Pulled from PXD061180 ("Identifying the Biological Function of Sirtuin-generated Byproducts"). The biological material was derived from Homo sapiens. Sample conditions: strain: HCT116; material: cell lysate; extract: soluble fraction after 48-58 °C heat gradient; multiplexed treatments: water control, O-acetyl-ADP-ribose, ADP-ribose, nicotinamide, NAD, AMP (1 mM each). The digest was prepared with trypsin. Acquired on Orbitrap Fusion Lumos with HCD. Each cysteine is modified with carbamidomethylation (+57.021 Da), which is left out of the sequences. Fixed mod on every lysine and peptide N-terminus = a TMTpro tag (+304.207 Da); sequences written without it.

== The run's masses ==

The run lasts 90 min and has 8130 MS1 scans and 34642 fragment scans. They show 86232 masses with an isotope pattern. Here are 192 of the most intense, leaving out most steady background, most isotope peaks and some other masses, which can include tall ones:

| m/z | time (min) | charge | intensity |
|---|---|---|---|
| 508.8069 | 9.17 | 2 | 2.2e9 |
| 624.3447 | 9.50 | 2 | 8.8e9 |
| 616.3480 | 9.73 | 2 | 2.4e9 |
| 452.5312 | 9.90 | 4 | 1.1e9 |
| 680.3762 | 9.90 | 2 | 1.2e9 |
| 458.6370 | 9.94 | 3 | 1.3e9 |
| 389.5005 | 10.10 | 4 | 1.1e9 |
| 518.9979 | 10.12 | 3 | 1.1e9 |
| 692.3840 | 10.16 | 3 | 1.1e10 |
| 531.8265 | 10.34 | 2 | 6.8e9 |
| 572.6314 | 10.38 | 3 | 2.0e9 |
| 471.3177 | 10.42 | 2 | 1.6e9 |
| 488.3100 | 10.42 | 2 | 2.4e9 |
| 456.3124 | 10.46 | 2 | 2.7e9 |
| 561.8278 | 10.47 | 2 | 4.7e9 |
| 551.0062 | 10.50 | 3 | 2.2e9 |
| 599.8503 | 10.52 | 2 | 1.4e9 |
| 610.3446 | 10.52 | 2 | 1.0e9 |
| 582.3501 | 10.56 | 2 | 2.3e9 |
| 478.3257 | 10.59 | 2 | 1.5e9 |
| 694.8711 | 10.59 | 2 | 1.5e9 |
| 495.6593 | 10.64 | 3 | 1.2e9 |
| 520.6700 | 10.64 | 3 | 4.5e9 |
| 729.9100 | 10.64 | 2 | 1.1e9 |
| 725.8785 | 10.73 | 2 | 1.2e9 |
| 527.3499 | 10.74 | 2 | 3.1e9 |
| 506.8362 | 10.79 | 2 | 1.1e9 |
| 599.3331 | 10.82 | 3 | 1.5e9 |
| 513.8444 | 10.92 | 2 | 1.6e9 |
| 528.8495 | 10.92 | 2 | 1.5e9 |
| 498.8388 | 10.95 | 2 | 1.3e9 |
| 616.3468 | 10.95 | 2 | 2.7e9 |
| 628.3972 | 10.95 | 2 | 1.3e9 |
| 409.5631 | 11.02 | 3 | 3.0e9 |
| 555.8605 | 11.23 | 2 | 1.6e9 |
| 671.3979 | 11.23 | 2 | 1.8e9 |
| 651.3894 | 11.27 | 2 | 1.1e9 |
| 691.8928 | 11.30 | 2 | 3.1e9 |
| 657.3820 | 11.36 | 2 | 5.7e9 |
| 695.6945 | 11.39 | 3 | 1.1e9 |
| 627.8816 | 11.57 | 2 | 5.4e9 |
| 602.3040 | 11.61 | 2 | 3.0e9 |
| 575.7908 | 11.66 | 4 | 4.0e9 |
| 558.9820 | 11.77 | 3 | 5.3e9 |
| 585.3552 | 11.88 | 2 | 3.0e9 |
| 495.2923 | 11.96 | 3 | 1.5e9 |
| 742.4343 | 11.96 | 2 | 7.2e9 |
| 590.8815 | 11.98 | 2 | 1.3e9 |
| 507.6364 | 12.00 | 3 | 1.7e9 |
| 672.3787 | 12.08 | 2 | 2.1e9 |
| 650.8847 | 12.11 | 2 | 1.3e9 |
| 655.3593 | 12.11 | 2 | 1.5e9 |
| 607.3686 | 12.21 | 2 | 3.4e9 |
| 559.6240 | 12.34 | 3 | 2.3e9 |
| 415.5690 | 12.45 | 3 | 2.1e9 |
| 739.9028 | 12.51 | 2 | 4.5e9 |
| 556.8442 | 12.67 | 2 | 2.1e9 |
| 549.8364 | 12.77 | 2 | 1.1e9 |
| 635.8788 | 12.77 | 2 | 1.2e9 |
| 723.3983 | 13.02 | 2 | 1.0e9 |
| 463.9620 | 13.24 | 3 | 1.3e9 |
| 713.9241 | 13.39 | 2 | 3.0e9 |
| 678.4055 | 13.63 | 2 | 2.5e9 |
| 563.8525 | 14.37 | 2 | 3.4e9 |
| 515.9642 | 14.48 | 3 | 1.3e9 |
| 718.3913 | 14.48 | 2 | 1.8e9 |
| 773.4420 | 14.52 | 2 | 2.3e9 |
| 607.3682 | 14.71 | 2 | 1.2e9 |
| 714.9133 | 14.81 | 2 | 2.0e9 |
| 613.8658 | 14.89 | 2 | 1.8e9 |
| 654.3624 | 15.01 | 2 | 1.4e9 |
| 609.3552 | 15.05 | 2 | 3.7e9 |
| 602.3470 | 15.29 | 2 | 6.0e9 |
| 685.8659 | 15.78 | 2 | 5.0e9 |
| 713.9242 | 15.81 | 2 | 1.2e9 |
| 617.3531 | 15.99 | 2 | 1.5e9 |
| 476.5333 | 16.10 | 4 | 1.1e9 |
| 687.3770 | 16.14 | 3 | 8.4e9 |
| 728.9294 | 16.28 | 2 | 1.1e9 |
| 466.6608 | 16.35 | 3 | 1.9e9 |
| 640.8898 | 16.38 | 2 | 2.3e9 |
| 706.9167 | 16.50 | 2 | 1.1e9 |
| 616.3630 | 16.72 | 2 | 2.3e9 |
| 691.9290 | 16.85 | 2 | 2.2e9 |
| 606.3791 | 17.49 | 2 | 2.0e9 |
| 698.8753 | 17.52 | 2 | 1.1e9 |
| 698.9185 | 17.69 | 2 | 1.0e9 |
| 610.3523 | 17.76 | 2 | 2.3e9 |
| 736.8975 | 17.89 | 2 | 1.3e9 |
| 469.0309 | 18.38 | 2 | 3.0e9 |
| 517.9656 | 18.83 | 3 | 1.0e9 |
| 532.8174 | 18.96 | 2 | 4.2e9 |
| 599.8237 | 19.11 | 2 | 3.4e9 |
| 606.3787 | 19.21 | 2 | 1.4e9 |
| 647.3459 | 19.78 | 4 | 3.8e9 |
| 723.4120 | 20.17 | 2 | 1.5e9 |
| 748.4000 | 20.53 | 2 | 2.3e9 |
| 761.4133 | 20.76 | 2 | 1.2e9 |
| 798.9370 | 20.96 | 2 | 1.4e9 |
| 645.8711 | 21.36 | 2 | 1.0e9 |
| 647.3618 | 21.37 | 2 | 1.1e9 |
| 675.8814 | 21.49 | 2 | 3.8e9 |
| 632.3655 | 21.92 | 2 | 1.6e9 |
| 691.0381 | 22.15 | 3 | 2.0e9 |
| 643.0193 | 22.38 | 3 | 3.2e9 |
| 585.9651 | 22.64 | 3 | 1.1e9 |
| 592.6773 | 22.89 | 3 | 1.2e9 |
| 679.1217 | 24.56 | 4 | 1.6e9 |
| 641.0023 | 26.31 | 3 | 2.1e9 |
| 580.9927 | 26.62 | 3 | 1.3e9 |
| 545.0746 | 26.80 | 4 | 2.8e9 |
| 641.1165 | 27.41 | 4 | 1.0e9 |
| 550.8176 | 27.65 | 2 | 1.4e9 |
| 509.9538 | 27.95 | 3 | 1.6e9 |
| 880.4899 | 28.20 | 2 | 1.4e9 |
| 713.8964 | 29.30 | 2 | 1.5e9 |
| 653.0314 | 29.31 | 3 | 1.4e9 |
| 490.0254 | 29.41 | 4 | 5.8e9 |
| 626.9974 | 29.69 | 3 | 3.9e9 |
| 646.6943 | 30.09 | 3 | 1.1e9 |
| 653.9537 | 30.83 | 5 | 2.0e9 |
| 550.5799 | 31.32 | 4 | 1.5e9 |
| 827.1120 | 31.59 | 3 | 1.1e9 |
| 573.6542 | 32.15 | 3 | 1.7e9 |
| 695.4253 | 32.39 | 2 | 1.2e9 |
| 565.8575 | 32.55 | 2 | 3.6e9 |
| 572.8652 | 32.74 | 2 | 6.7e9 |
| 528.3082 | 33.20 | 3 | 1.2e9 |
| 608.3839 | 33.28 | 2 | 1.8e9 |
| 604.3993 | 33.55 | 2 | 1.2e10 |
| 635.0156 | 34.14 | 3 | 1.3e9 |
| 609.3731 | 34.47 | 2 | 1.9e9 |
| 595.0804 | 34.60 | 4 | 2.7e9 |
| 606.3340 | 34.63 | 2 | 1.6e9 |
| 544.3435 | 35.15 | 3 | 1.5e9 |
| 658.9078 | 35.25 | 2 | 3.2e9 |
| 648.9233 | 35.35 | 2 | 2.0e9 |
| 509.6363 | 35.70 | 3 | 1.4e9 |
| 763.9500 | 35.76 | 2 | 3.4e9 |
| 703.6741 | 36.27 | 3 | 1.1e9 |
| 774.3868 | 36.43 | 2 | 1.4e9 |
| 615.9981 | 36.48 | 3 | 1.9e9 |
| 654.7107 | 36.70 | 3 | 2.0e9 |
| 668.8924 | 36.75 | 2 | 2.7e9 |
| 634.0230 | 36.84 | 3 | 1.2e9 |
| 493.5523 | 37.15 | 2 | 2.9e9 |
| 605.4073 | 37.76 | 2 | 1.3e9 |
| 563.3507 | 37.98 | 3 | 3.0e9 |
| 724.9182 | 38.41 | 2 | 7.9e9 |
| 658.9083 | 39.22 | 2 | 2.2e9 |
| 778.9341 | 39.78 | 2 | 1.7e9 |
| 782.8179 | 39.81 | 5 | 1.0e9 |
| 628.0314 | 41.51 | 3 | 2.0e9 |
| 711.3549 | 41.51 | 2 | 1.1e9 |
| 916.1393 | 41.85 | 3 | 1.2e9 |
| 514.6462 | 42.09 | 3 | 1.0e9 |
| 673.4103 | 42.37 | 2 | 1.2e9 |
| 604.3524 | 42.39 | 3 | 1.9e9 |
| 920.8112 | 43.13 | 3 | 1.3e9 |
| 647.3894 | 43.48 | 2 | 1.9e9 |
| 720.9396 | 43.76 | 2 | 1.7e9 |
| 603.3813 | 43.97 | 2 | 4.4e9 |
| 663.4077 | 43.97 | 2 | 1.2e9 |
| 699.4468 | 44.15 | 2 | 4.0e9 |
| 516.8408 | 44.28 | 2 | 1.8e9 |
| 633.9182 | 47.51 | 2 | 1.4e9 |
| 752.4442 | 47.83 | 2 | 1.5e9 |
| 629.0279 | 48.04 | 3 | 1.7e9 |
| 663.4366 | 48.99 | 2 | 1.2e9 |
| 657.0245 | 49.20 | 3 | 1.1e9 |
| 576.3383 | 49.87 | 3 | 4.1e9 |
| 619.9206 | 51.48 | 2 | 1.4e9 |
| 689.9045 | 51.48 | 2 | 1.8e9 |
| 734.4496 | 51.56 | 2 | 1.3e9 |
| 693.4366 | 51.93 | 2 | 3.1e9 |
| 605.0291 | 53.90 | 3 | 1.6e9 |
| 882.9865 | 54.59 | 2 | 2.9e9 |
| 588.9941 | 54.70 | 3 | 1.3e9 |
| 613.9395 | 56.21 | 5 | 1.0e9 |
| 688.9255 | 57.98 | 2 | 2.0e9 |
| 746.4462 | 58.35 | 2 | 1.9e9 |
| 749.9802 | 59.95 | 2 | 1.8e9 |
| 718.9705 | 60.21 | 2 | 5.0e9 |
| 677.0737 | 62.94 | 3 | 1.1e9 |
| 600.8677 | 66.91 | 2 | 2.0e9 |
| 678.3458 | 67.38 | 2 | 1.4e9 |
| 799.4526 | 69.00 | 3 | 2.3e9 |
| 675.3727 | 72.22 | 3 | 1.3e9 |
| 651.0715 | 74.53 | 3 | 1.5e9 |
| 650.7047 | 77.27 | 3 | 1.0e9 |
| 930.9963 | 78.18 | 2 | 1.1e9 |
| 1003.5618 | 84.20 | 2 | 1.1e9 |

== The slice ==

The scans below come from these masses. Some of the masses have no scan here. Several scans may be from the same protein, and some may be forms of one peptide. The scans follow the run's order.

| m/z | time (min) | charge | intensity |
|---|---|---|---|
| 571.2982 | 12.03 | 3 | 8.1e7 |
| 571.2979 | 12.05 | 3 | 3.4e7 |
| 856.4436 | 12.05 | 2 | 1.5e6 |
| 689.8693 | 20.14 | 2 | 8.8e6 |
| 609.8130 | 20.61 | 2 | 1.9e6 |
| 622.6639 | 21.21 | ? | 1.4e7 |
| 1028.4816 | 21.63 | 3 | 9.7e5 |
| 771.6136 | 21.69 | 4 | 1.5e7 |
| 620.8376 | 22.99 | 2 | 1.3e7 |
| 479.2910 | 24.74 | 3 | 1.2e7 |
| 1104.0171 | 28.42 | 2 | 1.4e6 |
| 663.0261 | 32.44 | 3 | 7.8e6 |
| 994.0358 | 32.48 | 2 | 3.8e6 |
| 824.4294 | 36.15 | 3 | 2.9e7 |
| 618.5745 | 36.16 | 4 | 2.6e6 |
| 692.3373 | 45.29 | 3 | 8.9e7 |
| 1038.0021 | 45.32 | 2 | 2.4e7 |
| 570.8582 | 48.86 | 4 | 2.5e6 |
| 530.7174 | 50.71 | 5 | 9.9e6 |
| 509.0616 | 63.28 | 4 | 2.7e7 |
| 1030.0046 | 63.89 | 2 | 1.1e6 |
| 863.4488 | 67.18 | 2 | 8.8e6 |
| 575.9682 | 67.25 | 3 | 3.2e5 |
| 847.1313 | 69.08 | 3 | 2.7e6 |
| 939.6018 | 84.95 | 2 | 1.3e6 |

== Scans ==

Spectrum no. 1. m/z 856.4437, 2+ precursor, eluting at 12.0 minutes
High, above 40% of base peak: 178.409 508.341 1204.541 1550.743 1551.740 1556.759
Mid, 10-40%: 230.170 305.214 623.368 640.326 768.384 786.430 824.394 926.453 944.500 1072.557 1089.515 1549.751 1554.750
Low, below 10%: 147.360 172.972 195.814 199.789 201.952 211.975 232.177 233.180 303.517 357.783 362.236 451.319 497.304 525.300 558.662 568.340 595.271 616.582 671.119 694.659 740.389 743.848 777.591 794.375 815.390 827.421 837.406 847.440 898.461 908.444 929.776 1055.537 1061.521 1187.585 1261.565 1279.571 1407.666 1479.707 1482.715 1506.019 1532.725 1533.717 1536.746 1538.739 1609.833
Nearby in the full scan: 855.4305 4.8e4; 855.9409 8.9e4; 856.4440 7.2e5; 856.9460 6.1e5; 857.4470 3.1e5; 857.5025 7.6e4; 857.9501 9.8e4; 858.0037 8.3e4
Potential peptides:
1. GYDQSAYDGK (prob. 99%)
From: HLA class I histocompatibility antigen, C alpha chain (HLA-C, P10321)
Peak identities:
305.214,cleaved tag
362.236,b1
451.319,y1
497.304,a2
508.341,y2
525.300,b2
623.368,y3
640.326,b3
740.389,a4
768.384,b4
786.430,y4
837.406,b5-H2O
847.440,p-H2O++
898.461,a6
908.444,b6-H2O
926.453,b6
944.500,y6
1055.537,y7-NH3
1061.521,a7
1072.557,y7
1089.515,b7
1187.585,y8
1204.541,b8
1261.565,b9

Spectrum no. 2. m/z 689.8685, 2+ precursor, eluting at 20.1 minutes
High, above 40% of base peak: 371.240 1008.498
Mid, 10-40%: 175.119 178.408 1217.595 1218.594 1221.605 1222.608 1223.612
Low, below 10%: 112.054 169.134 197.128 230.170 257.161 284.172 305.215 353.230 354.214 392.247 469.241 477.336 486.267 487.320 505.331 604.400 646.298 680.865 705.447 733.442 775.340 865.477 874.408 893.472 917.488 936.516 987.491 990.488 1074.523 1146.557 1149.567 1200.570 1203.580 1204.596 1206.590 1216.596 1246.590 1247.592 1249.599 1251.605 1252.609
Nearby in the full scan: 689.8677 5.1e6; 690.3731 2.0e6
Potential peptides:
1. SIVECDPVR (prob. 99%)
From: Kinesin-like protein KIF11 (KIF11, P52732)
Peak identities:
169.134,PV-CO internal
175.119,y1
197.128,PV internal
257.161,y2-NH3
305.215,cleaved tag
353.230,y3-H2O
354.214,y3-NH3
371.240,y3
392.247,b1
469.241,y4-NH3
477.336,a2
486.267,y4
487.320,b2-H2O
505.331,b2
604.400,b3
646.298,y5
680.865,p-H2O++
705.447,a4
733.442,b4
775.340,y6
865.477,a5
874.408,y7
893.472,b5
987.491,y8
990.488,b6-H2O
1008.498,b6

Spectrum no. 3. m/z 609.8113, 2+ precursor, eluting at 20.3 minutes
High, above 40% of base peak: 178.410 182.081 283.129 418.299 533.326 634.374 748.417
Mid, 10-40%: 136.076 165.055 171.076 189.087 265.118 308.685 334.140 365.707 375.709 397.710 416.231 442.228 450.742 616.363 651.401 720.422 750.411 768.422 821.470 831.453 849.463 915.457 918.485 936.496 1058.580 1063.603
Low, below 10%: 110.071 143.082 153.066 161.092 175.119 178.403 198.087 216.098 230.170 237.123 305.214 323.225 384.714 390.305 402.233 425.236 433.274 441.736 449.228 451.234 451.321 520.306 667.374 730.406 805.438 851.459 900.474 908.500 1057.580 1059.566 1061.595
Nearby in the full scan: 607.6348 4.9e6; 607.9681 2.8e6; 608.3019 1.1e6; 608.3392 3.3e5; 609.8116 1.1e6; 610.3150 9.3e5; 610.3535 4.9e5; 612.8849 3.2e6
Potential peptides:
1. LDTNTSTY (prob. 99%)
From: Dihydropyrimidinase-related protein 5 (DPYSL5, Q9BPU6)
Peak identities:
136.076,imm Y
161.092,TS-CO internal
171.076,TS-H2O internal
182.081,y1
189.087,TS internal
198.087,TN-H2O internal
216.098,TN internal
265.118,y2-H2O
283.129,y2
305.214,cleaved tag
390.305,a1
418.299,b1
533.326,b2
616.363,b3-H2O
634.374,b3
720.422,a4
730.406,b4-H2O
748.417,b4
821.470,a5
831.453,b5-H2O
849.463,b5
908.500,a6
918.485,b6-H2O
936.496,b6

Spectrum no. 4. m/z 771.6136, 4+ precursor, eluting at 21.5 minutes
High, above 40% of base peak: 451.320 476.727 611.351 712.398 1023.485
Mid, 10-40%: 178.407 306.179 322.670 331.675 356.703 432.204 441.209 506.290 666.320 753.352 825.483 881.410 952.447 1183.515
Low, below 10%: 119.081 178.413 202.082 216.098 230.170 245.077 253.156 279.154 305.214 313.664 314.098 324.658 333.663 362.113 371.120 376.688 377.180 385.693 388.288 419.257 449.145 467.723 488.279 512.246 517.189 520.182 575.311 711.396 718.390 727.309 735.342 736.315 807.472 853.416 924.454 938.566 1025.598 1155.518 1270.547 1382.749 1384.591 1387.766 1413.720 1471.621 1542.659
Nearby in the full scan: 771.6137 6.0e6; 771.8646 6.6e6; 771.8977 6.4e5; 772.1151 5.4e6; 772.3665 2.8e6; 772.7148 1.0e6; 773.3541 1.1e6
Potential peptides:
1. GGSCSQAACSNSAQGSDESLITCK (prob. 99%)
From: HLA class I histocompatibility antigen, C alpha chain (HLA-C, P10321)
Peak identities:
202.082,SN internal
216.098,SQ internal
245.077,DE internal
305.214,cleaved tag
306.179,y2++
356.703,y3++
362.113,CSN internal
419.257,b2
449.145,CSNS internal
451.320,y1
488.279,b3-H2O
506.290,b3
611.351,y2
666.320,b4
712.398,y3
735.342,b5-H2O
753.352,b5
807.472,y4-H2O
825.483,y4
853.416,a6
881.410,b6
924.454,a7
938.566,y5
952.447,b7
1023.485,b8
1025.598,y6
1155.518,a9
1183.515,b9
1270.547,b10
1384.591,b11
1413.720,y10
1471.621,b12
1542.659,b13

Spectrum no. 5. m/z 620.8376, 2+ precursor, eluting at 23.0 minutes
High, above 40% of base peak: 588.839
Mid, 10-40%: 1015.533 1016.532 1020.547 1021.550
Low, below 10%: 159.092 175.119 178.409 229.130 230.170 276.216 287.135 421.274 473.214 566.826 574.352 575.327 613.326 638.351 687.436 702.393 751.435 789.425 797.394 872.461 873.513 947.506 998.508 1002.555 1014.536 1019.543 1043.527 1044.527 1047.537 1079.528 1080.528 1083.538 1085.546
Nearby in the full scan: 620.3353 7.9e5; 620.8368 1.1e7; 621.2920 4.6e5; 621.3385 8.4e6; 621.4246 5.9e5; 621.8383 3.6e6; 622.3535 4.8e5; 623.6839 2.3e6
Potential peptides:
1. M[+15.9949]SVIWER (prob. 90%)
From: Dihydropyrimidinase-related protein 5 (DPYSL5, Q9BPU6)
Peak identities:
159.092,imm W
175.119,y1
287.135,y2-NH3
473.214,y3-NH3
574.352,b3-CH4SO
588.839,p-CH4SO++
638.351,b3
687.436,b4-CH4SO
702.393,y5
751.435,b4
789.425,y6
873.513,b5-CH4SO
1002.555,b6-CH4SO

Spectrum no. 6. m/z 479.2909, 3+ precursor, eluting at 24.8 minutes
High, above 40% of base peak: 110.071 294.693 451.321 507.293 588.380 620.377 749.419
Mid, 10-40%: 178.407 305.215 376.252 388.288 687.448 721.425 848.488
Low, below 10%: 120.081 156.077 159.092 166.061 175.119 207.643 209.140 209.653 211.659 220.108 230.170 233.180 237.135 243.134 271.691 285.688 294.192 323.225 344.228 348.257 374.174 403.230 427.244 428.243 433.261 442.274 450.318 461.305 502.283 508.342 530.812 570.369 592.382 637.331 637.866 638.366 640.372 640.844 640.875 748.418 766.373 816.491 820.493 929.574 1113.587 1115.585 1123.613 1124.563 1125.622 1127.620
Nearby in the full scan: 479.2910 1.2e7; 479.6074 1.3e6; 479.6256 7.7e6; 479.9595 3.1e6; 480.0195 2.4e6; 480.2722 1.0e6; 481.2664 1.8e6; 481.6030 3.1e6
Potential peptides:
1. AMLEVHK (prob. 99%)
From: Kinesin-like protein KIF11 (KIF11, P52732)
Peak identities:
110.071,imm H
209.140,VH-CO internal
237.135,VH internal
243.134,LE internal
294.693,y2++
305.215,cleaved tag
344.228,y3++
348.257,a1
374.174,MLE internal
376.252,b1
451.321,y1
507.293,b2
530.812,y6++
570.369,y2-H2O
588.380,y2
592.382,a3
620.377,b3
687.448,y3
721.425,a4
749.419,b4
816.491,y4
820.493,a5
848.488,b5
929.574,y5

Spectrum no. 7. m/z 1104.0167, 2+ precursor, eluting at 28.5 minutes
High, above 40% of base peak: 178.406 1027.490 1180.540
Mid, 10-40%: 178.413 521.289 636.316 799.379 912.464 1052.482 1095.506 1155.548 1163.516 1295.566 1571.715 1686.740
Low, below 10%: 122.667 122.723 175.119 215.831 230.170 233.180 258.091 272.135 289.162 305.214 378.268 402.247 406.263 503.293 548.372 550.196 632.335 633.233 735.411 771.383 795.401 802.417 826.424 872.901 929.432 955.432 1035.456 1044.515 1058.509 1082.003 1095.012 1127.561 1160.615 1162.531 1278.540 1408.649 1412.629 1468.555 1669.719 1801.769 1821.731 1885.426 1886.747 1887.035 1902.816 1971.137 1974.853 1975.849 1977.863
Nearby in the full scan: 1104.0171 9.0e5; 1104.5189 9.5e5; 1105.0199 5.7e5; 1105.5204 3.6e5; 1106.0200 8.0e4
Potential peptides:
1. TDDYLDQPCYETINR (prob. 99%)
From: Rab GDP dissociation inhibitor beta (GDI2, P50395)
Peak identities:
175.119,y1
258.091,PC internal
272.135,y2-NH3
289.162,y2
305.214,cleaved tag
378.268,a1
402.247,y3
406.263,b1
503.293,y4
521.289,b2
550.196,PCYE internal
632.335,y5
636.316,b3
771.383,a4
795.401,y6
799.379,b4
912.464,b5
955.432,y7
1027.490,b6
1035.456,y8-NH3
1052.482,y8
1095.012,p-H2O++
1095.506,p-NH3++
1155.548,b7
1162.531,y9-H2O
1163.516,y9-NH3
1180.540,y9
1278.540,y10-NH3
1295.566,y10
1408.649,y11
1412.629,b9
1571.715,y12
1669.719,y13-NH3
1686.740,y13
1801.769,y14

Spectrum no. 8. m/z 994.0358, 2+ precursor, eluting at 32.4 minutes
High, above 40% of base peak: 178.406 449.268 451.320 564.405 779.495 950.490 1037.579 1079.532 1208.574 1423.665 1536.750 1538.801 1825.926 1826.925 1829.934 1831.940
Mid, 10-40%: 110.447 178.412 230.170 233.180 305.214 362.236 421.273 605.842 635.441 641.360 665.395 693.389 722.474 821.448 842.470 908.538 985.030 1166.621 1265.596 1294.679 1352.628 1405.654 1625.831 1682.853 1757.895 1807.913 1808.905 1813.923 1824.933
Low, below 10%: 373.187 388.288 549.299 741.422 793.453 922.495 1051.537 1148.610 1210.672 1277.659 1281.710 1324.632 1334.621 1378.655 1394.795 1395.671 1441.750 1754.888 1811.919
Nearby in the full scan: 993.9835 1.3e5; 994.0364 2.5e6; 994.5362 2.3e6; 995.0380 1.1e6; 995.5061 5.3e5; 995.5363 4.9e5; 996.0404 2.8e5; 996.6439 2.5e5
Potential peptides:
1. GSPFQEEEGSALK (prob. 99%)
From: Nestin (NES, P48681)
Peak identities:
305.214,cleaved tag
362.236,b1
373.187,PFQ internal
421.273,a2
449.268,b2
451.320,y1
564.405,y2
635.441,y3
665.395,a4
693.389,b4
722.474,y4
779.495,y5
793.453,a5
821.448,b5
908.538,y6
922.495,a6
950.490,b6
985.030,p-H2O++
1037.579,y7
1051.537,a7
1079.532,b7
1148.610,y8-H2O
1166.621,y8
1208.574,b8
1265.596,b9
1277.659,y9-NH3
1294.679,y9
1324.632,a10
1334.621,b10-H2O
1352.628,b10
1395.671,a11
1405.654,b11-H2O
1423.665,b11
1441.750,y10
1536.750,b12
1538.801,y11
1625.831,y12

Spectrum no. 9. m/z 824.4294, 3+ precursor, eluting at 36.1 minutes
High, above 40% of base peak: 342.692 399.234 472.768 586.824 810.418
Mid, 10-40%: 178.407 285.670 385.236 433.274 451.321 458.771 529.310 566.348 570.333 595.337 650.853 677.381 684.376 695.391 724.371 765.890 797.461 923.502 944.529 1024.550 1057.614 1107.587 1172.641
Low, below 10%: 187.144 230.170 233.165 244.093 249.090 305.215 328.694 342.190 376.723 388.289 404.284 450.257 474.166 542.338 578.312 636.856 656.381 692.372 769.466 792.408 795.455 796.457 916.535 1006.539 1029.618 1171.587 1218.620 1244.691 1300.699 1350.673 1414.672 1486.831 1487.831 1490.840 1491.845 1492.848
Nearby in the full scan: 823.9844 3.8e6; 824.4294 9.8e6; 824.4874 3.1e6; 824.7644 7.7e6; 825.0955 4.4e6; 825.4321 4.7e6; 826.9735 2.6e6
Potential peptides:
1. QHNIFLDQM[+15.9949]TIDEDK (prob. 99%)
From: Kinesin-like protein KIF11 (KIF11, P52732)
Peak identities:
244.093,DQ internal
249.090,M[+15.9949]T internal
285.670,b2++
305.215,cleaved tag
342.692,b3++
399.234,b4++
433.274,b1
451.321,y1
472.768,b5++
529.310,b6++
542.338,a2
566.348,y2
570.333,b2
578.312,b7-NH3++
586.824,b7++
650.853,b8++
656.381,a3
677.381,y3-H2O
684.376,b3
695.391,y3
724.371,b9++
765.890,b10-H2O++
769.466,a4
792.408,y4-H2O
797.461,b4
810.418,y4
916.535,a5
923.502,y5
944.529,b5
1006.539,y6-H2O
1024.550,y6
1029.618,a6
1057.614,b6
1107.587,y7-CH4SO
1171.587,y7
1172.641,b7
1300.699,b8
1350.673,y9-CH4SO
1414.672,y9

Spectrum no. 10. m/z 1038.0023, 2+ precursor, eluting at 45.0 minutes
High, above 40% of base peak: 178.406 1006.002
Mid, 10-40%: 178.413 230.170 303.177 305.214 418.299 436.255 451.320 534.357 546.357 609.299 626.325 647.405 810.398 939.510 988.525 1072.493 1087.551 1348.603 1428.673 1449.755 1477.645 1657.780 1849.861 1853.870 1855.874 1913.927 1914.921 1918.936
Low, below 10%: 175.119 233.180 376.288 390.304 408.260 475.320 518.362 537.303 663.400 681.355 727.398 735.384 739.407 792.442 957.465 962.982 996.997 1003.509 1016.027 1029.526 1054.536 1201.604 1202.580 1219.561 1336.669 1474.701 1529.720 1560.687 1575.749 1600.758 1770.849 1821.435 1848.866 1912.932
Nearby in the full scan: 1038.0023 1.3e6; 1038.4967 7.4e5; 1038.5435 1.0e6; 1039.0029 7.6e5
Potential peptides:
1. MTGSEFDFEEM[+15.9949]K (prob. 99%)
From: Rab GDP dissociation inhibitor beta (GDI2, P50395)
Peak identities:
305.214,cleaved tag
408.260,a1
436.255,b1
451.320,y1
534.357,y2-CH4SO
537.303,b2
663.400,y3-CH4SO
681.355,b4
727.398,y3
792.442,y4-CH4SO
810.398,b5
939.510,y5-CH4SO
957.465,b6
1003.509,y5
1006.002,p-CH4SO++
1054.536,y6-CH4SO
1072.493,b7
1201.604,y7-CH4SO
1219.561,b8
1348.603,b9
1474.701,y10-CH4SO
1477.645,b10
1560.687,b11-CH4SO
1575.749,y11-CH4SO

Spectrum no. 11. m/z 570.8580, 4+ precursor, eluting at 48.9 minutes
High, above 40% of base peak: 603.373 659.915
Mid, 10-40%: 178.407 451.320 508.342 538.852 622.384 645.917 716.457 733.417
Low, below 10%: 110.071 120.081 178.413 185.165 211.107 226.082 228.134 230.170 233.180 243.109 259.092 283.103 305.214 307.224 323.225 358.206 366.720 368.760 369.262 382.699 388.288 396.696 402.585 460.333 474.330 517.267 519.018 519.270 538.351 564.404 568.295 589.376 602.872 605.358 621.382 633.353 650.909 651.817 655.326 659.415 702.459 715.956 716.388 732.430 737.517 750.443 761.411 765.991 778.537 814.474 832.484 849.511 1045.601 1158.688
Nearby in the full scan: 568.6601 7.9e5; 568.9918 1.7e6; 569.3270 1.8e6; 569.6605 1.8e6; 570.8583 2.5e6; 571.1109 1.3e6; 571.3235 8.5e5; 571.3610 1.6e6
Potential peptides:
1. KPIEEIIVQNGK (prob. 99%)
From: Rab GDP dissociation inhibitor beta (GDI2, P50395)
Peak identities:
228.134,VQ internal
243.109,QN internal
259.092,EE internal
305.214,cleaved tag
369.262,b1++
451.320,y1
474.330,b3++
508.342,y2
538.852,b4++
603.373,b5++
605.358,y3-NH3
622.384,y3
650.909,b6-H2O++
659.915,b6++
716.457,b7++
732.430,y4-H2O
733.417,y4-NH3
737.517,b1
750.443,y4
765.991,b8++
832.484,y5-NH3
849.511,y5

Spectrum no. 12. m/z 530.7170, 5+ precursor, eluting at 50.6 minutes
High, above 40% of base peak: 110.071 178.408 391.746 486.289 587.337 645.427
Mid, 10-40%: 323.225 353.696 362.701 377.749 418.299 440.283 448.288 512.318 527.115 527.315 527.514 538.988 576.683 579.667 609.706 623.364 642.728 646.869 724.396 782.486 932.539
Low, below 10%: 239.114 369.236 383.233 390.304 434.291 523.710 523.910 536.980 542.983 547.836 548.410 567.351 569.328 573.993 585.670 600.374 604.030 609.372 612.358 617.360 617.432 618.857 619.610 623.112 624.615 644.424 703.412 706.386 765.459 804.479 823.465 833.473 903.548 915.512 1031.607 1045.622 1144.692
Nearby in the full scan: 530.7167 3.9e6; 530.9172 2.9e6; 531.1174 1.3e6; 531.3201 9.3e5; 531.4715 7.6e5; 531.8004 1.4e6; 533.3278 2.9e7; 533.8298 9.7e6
Potential peptides: no peptide assigned

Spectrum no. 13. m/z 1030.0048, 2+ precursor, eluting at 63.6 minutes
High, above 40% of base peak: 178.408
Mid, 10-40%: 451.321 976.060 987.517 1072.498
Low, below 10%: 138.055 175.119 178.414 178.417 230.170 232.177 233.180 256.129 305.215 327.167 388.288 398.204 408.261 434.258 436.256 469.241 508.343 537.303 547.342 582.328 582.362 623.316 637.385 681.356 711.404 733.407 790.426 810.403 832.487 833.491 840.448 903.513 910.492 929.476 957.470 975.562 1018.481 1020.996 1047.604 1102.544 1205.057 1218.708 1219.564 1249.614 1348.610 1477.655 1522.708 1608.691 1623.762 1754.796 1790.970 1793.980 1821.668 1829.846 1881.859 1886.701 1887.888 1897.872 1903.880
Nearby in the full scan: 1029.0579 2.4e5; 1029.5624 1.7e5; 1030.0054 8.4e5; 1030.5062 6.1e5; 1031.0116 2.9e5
Compared with scan 10, the neutral mass is about 16.00 Da lighter. The peaks in common include scan 10's b4, b5, b6, b7, b8, b9, b10 and y1. Moved by the same mass: scan 10's y3 to 711.404, y5 to 987.517.
Potential peptides:
1. MTGSEFDFEEMK (prob. 99%)
From: Rab GDP dissociation inhibitor beta (GDI2, P50395)
Peak identities:
305.215,cleaved tag
408.261,a1
436.256,b1
451.321,y1
537.303,b2
582.362,y2
681.356,b4
711.404,y3
810.403,b5
840.448,y4
929.476,a6
957.470,b6
987.517,y5
1020.996,p-H2O++
1072.498,b7
1102.544,y6
1219.564,b8
1249.614,y7
1348.610,b9
1477.655,b10
1522.708,y10
1608.691,b11
1623.762,y11

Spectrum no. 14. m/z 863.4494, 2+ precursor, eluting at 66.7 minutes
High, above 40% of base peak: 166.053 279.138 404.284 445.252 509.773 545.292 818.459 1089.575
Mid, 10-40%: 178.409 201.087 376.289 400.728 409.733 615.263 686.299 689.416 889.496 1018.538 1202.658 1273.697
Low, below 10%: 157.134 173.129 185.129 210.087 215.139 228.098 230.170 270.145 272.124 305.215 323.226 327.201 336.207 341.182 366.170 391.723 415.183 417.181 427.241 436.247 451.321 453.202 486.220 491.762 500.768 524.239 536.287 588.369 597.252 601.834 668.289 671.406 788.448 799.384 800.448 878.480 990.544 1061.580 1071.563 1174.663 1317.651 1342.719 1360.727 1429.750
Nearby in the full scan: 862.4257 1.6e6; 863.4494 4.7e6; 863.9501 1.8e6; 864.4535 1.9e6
Potential peptides:
1. VPSTEAEALASSLM[+15.9949] (prob. 99%)
From: Rab GDP dissociation inhibitor beta (GDI2, P50395)
Peak identities:
157.134,AL-CO internal
166.053,y1
185.129,AL internal
201.087,EA internal
215.139,y2-CH4SO
272.124,AEA internal
279.138,y2
305.215,cleaved tag
366.170,y3
376.289,a1
404.284,b1
415.183,PSTE internal
453.202,y4
486.220,PSTEA internal
524.239,y5
588.369,b3
615.263,PSTEAE internal
671.406,b4-H2O
689.416,b4
800.448,b5-H2O
818.459,b5
889.496,b6
990.544,a7
1018.538,b7
1061.580,a8
1071.563,b8-H2O
1089.575,b8
1174.663,a9
1202.658,b9
1273.697,b10
1342.719,b11-H2O
1360.727,b11
1429.750,b12-H2O

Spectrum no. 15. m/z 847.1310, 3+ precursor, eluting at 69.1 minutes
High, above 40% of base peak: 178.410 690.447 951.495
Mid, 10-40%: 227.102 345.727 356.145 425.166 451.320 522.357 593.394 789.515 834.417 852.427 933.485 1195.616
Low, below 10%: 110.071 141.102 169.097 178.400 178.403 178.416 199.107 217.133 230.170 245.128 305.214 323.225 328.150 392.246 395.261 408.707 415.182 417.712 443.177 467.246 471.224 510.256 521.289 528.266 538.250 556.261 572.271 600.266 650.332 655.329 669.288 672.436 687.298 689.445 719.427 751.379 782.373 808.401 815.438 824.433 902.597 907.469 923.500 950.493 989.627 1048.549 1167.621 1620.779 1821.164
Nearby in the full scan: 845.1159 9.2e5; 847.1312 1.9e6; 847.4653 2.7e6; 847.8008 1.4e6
Potential peptides:
1. SEETTVPFPEESIVPAAK (prob. 99%)
From: Protein NPAT (NPAT, Q14207)
Peak identities:
141.102,PA-CO internal
169.097,PA internal
199.107,PE-CO internal
217.133,PF-CO internal
227.102,PE internal
245.128,PF internal
305.214,cleaved tag
345.727,y4++
356.145,PEE internal
392.246,b1
395.261,y5++
443.177,PEES internal
451.320,y1
471.224,PFPE internal
521.289,b2
522.357,y2
556.261,PEESI internal
593.394,y3
600.266,PFPEE internal
650.332,b3
655.329,PEESIV internal
672.436,y4-H2O
687.298,PFPEES internal
690.447,y4
751.379,b4
789.515,y5
824.433,a5
834.417,b5-H2O
852.427,b5
902.597,y6
923.500,a6
933.485,b6-H2O
951.495,b6
989.627,y7
1048.549,b7
1167.621,a8
1195.616,b8

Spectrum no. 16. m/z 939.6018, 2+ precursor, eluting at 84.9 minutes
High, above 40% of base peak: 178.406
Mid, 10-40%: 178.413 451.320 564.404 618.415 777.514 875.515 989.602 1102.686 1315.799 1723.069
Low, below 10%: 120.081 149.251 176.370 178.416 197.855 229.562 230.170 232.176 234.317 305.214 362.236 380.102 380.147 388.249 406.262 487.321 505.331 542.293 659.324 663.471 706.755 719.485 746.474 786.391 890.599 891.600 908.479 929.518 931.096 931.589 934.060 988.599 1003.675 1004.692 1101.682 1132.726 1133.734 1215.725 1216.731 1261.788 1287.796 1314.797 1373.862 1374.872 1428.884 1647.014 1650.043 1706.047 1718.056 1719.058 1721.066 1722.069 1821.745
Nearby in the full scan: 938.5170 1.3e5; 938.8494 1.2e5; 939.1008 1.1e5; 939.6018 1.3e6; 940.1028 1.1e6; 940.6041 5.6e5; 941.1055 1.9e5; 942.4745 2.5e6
Potential peptides:
1. TVLQELINVLK (prob. 99%)
From: Kinesin-like protein KIF11 (KIF11, P52732)
Peak identities:
305.214,cleaved tag
406.262,b1
451.320,y1
487.321,b2-H2O
505.331,b2
564.404,y2
618.415,b3
663.471,y3
746.474,b4
777.514,y4
875.515,b5
890.599,y5
891.600,y5 isotope
988.599,b6
989.602,b6 isotope
1003.675,y6
1101.682,b7
1132.726,y7
1133.734,y7 isotope
1215.725,b8
1314.797,b9
1373.862,y9

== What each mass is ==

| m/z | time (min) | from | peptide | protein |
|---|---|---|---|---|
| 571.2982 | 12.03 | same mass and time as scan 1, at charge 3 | GYDQSAYDGK | HLA-C |
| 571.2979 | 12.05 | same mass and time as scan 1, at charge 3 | GYDQSAYDGK | HLA-C |
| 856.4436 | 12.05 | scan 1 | GYDQSAYDGK | HLA-C |
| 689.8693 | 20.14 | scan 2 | SIVECDPVR | KIF11 |
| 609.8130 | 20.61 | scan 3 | LDTNTSTY | DPYSL5 |
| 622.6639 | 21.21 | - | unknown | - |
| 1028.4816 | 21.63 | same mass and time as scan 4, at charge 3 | GGSCSQAACSNSAQGSDESLITCK | HLA-C |
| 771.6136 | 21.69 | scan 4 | GGSCSQAACSNSAQGSDESLITCK | HLA-C |
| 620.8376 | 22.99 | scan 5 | M[+15.9949]SVIWER | DPYSL5 |
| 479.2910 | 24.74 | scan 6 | AMLEVHK | KIF11 |
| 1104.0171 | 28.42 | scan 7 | TDDYLDQPCYETINR | GDI2 |
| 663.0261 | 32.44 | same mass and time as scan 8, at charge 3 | GSPFQEEEGSALK | NES |
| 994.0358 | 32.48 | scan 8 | GSPFQEEEGSALK | NES |
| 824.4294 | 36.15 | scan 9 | QHNIFLDQM[+15.9949]TIDEDK | KIF11 |
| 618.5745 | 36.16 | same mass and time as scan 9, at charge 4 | QHNIFLDQM[+15.9949]TIDEDK | KIF11 |
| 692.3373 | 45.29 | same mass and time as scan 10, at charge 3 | MTGSEFDFEEM[+15.9949]K | GDI2 |
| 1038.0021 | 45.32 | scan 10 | MTGSEFDFEEM[+15.9949]K | GDI2 |
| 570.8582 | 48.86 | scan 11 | KPIEEIIVQNGK | GDI2 |
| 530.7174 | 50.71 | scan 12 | unknown | - |
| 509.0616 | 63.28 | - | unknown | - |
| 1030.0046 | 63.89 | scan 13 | MTGSEFDFEEMK | GDI2 |
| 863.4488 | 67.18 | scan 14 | VPSTEAEALASSLM[+15.9949] | GDI2 |
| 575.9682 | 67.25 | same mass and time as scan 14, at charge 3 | VPSTEAEALASSLM[+15.9949] | GDI2 |
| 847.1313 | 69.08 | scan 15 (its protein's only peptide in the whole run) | SEETTVPFPEESIVPAAK | NPAT (rests on one peptide) |
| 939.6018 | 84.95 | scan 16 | TVLQELINVLK | KIF11 |

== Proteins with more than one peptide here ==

- Scans 1 and 4: 2 peptides of HLA class I histocompatibility antigen, C alpha chain (HLA-C, P10321). These scans cover residues 136-145 and 342-365 of its 366 residues.
- Scans 2, 6, 9 and 16: 4 peptides of Kinesin-like protein KIF11 (KIF11, P52732). These scans cover residues 39-47, 558-564, 619-629 and 876-890 of its 1056 residues.
- Scans 3 and 5: 2 peptides of Dihydropyrimidinase-related protein 5 (DPYSL5, Q9BPU6). These scans cover residues 302-309 and 355-361 of its 564 residues.
- Scans 7, 10, 11, 13 and 14: 4 peptides of Rab GDP dissociation inhibitor beta (GDI2, P50395). These scans cover residues 119-132, 194-208, 253-264 and 424-435 of its 445 residues.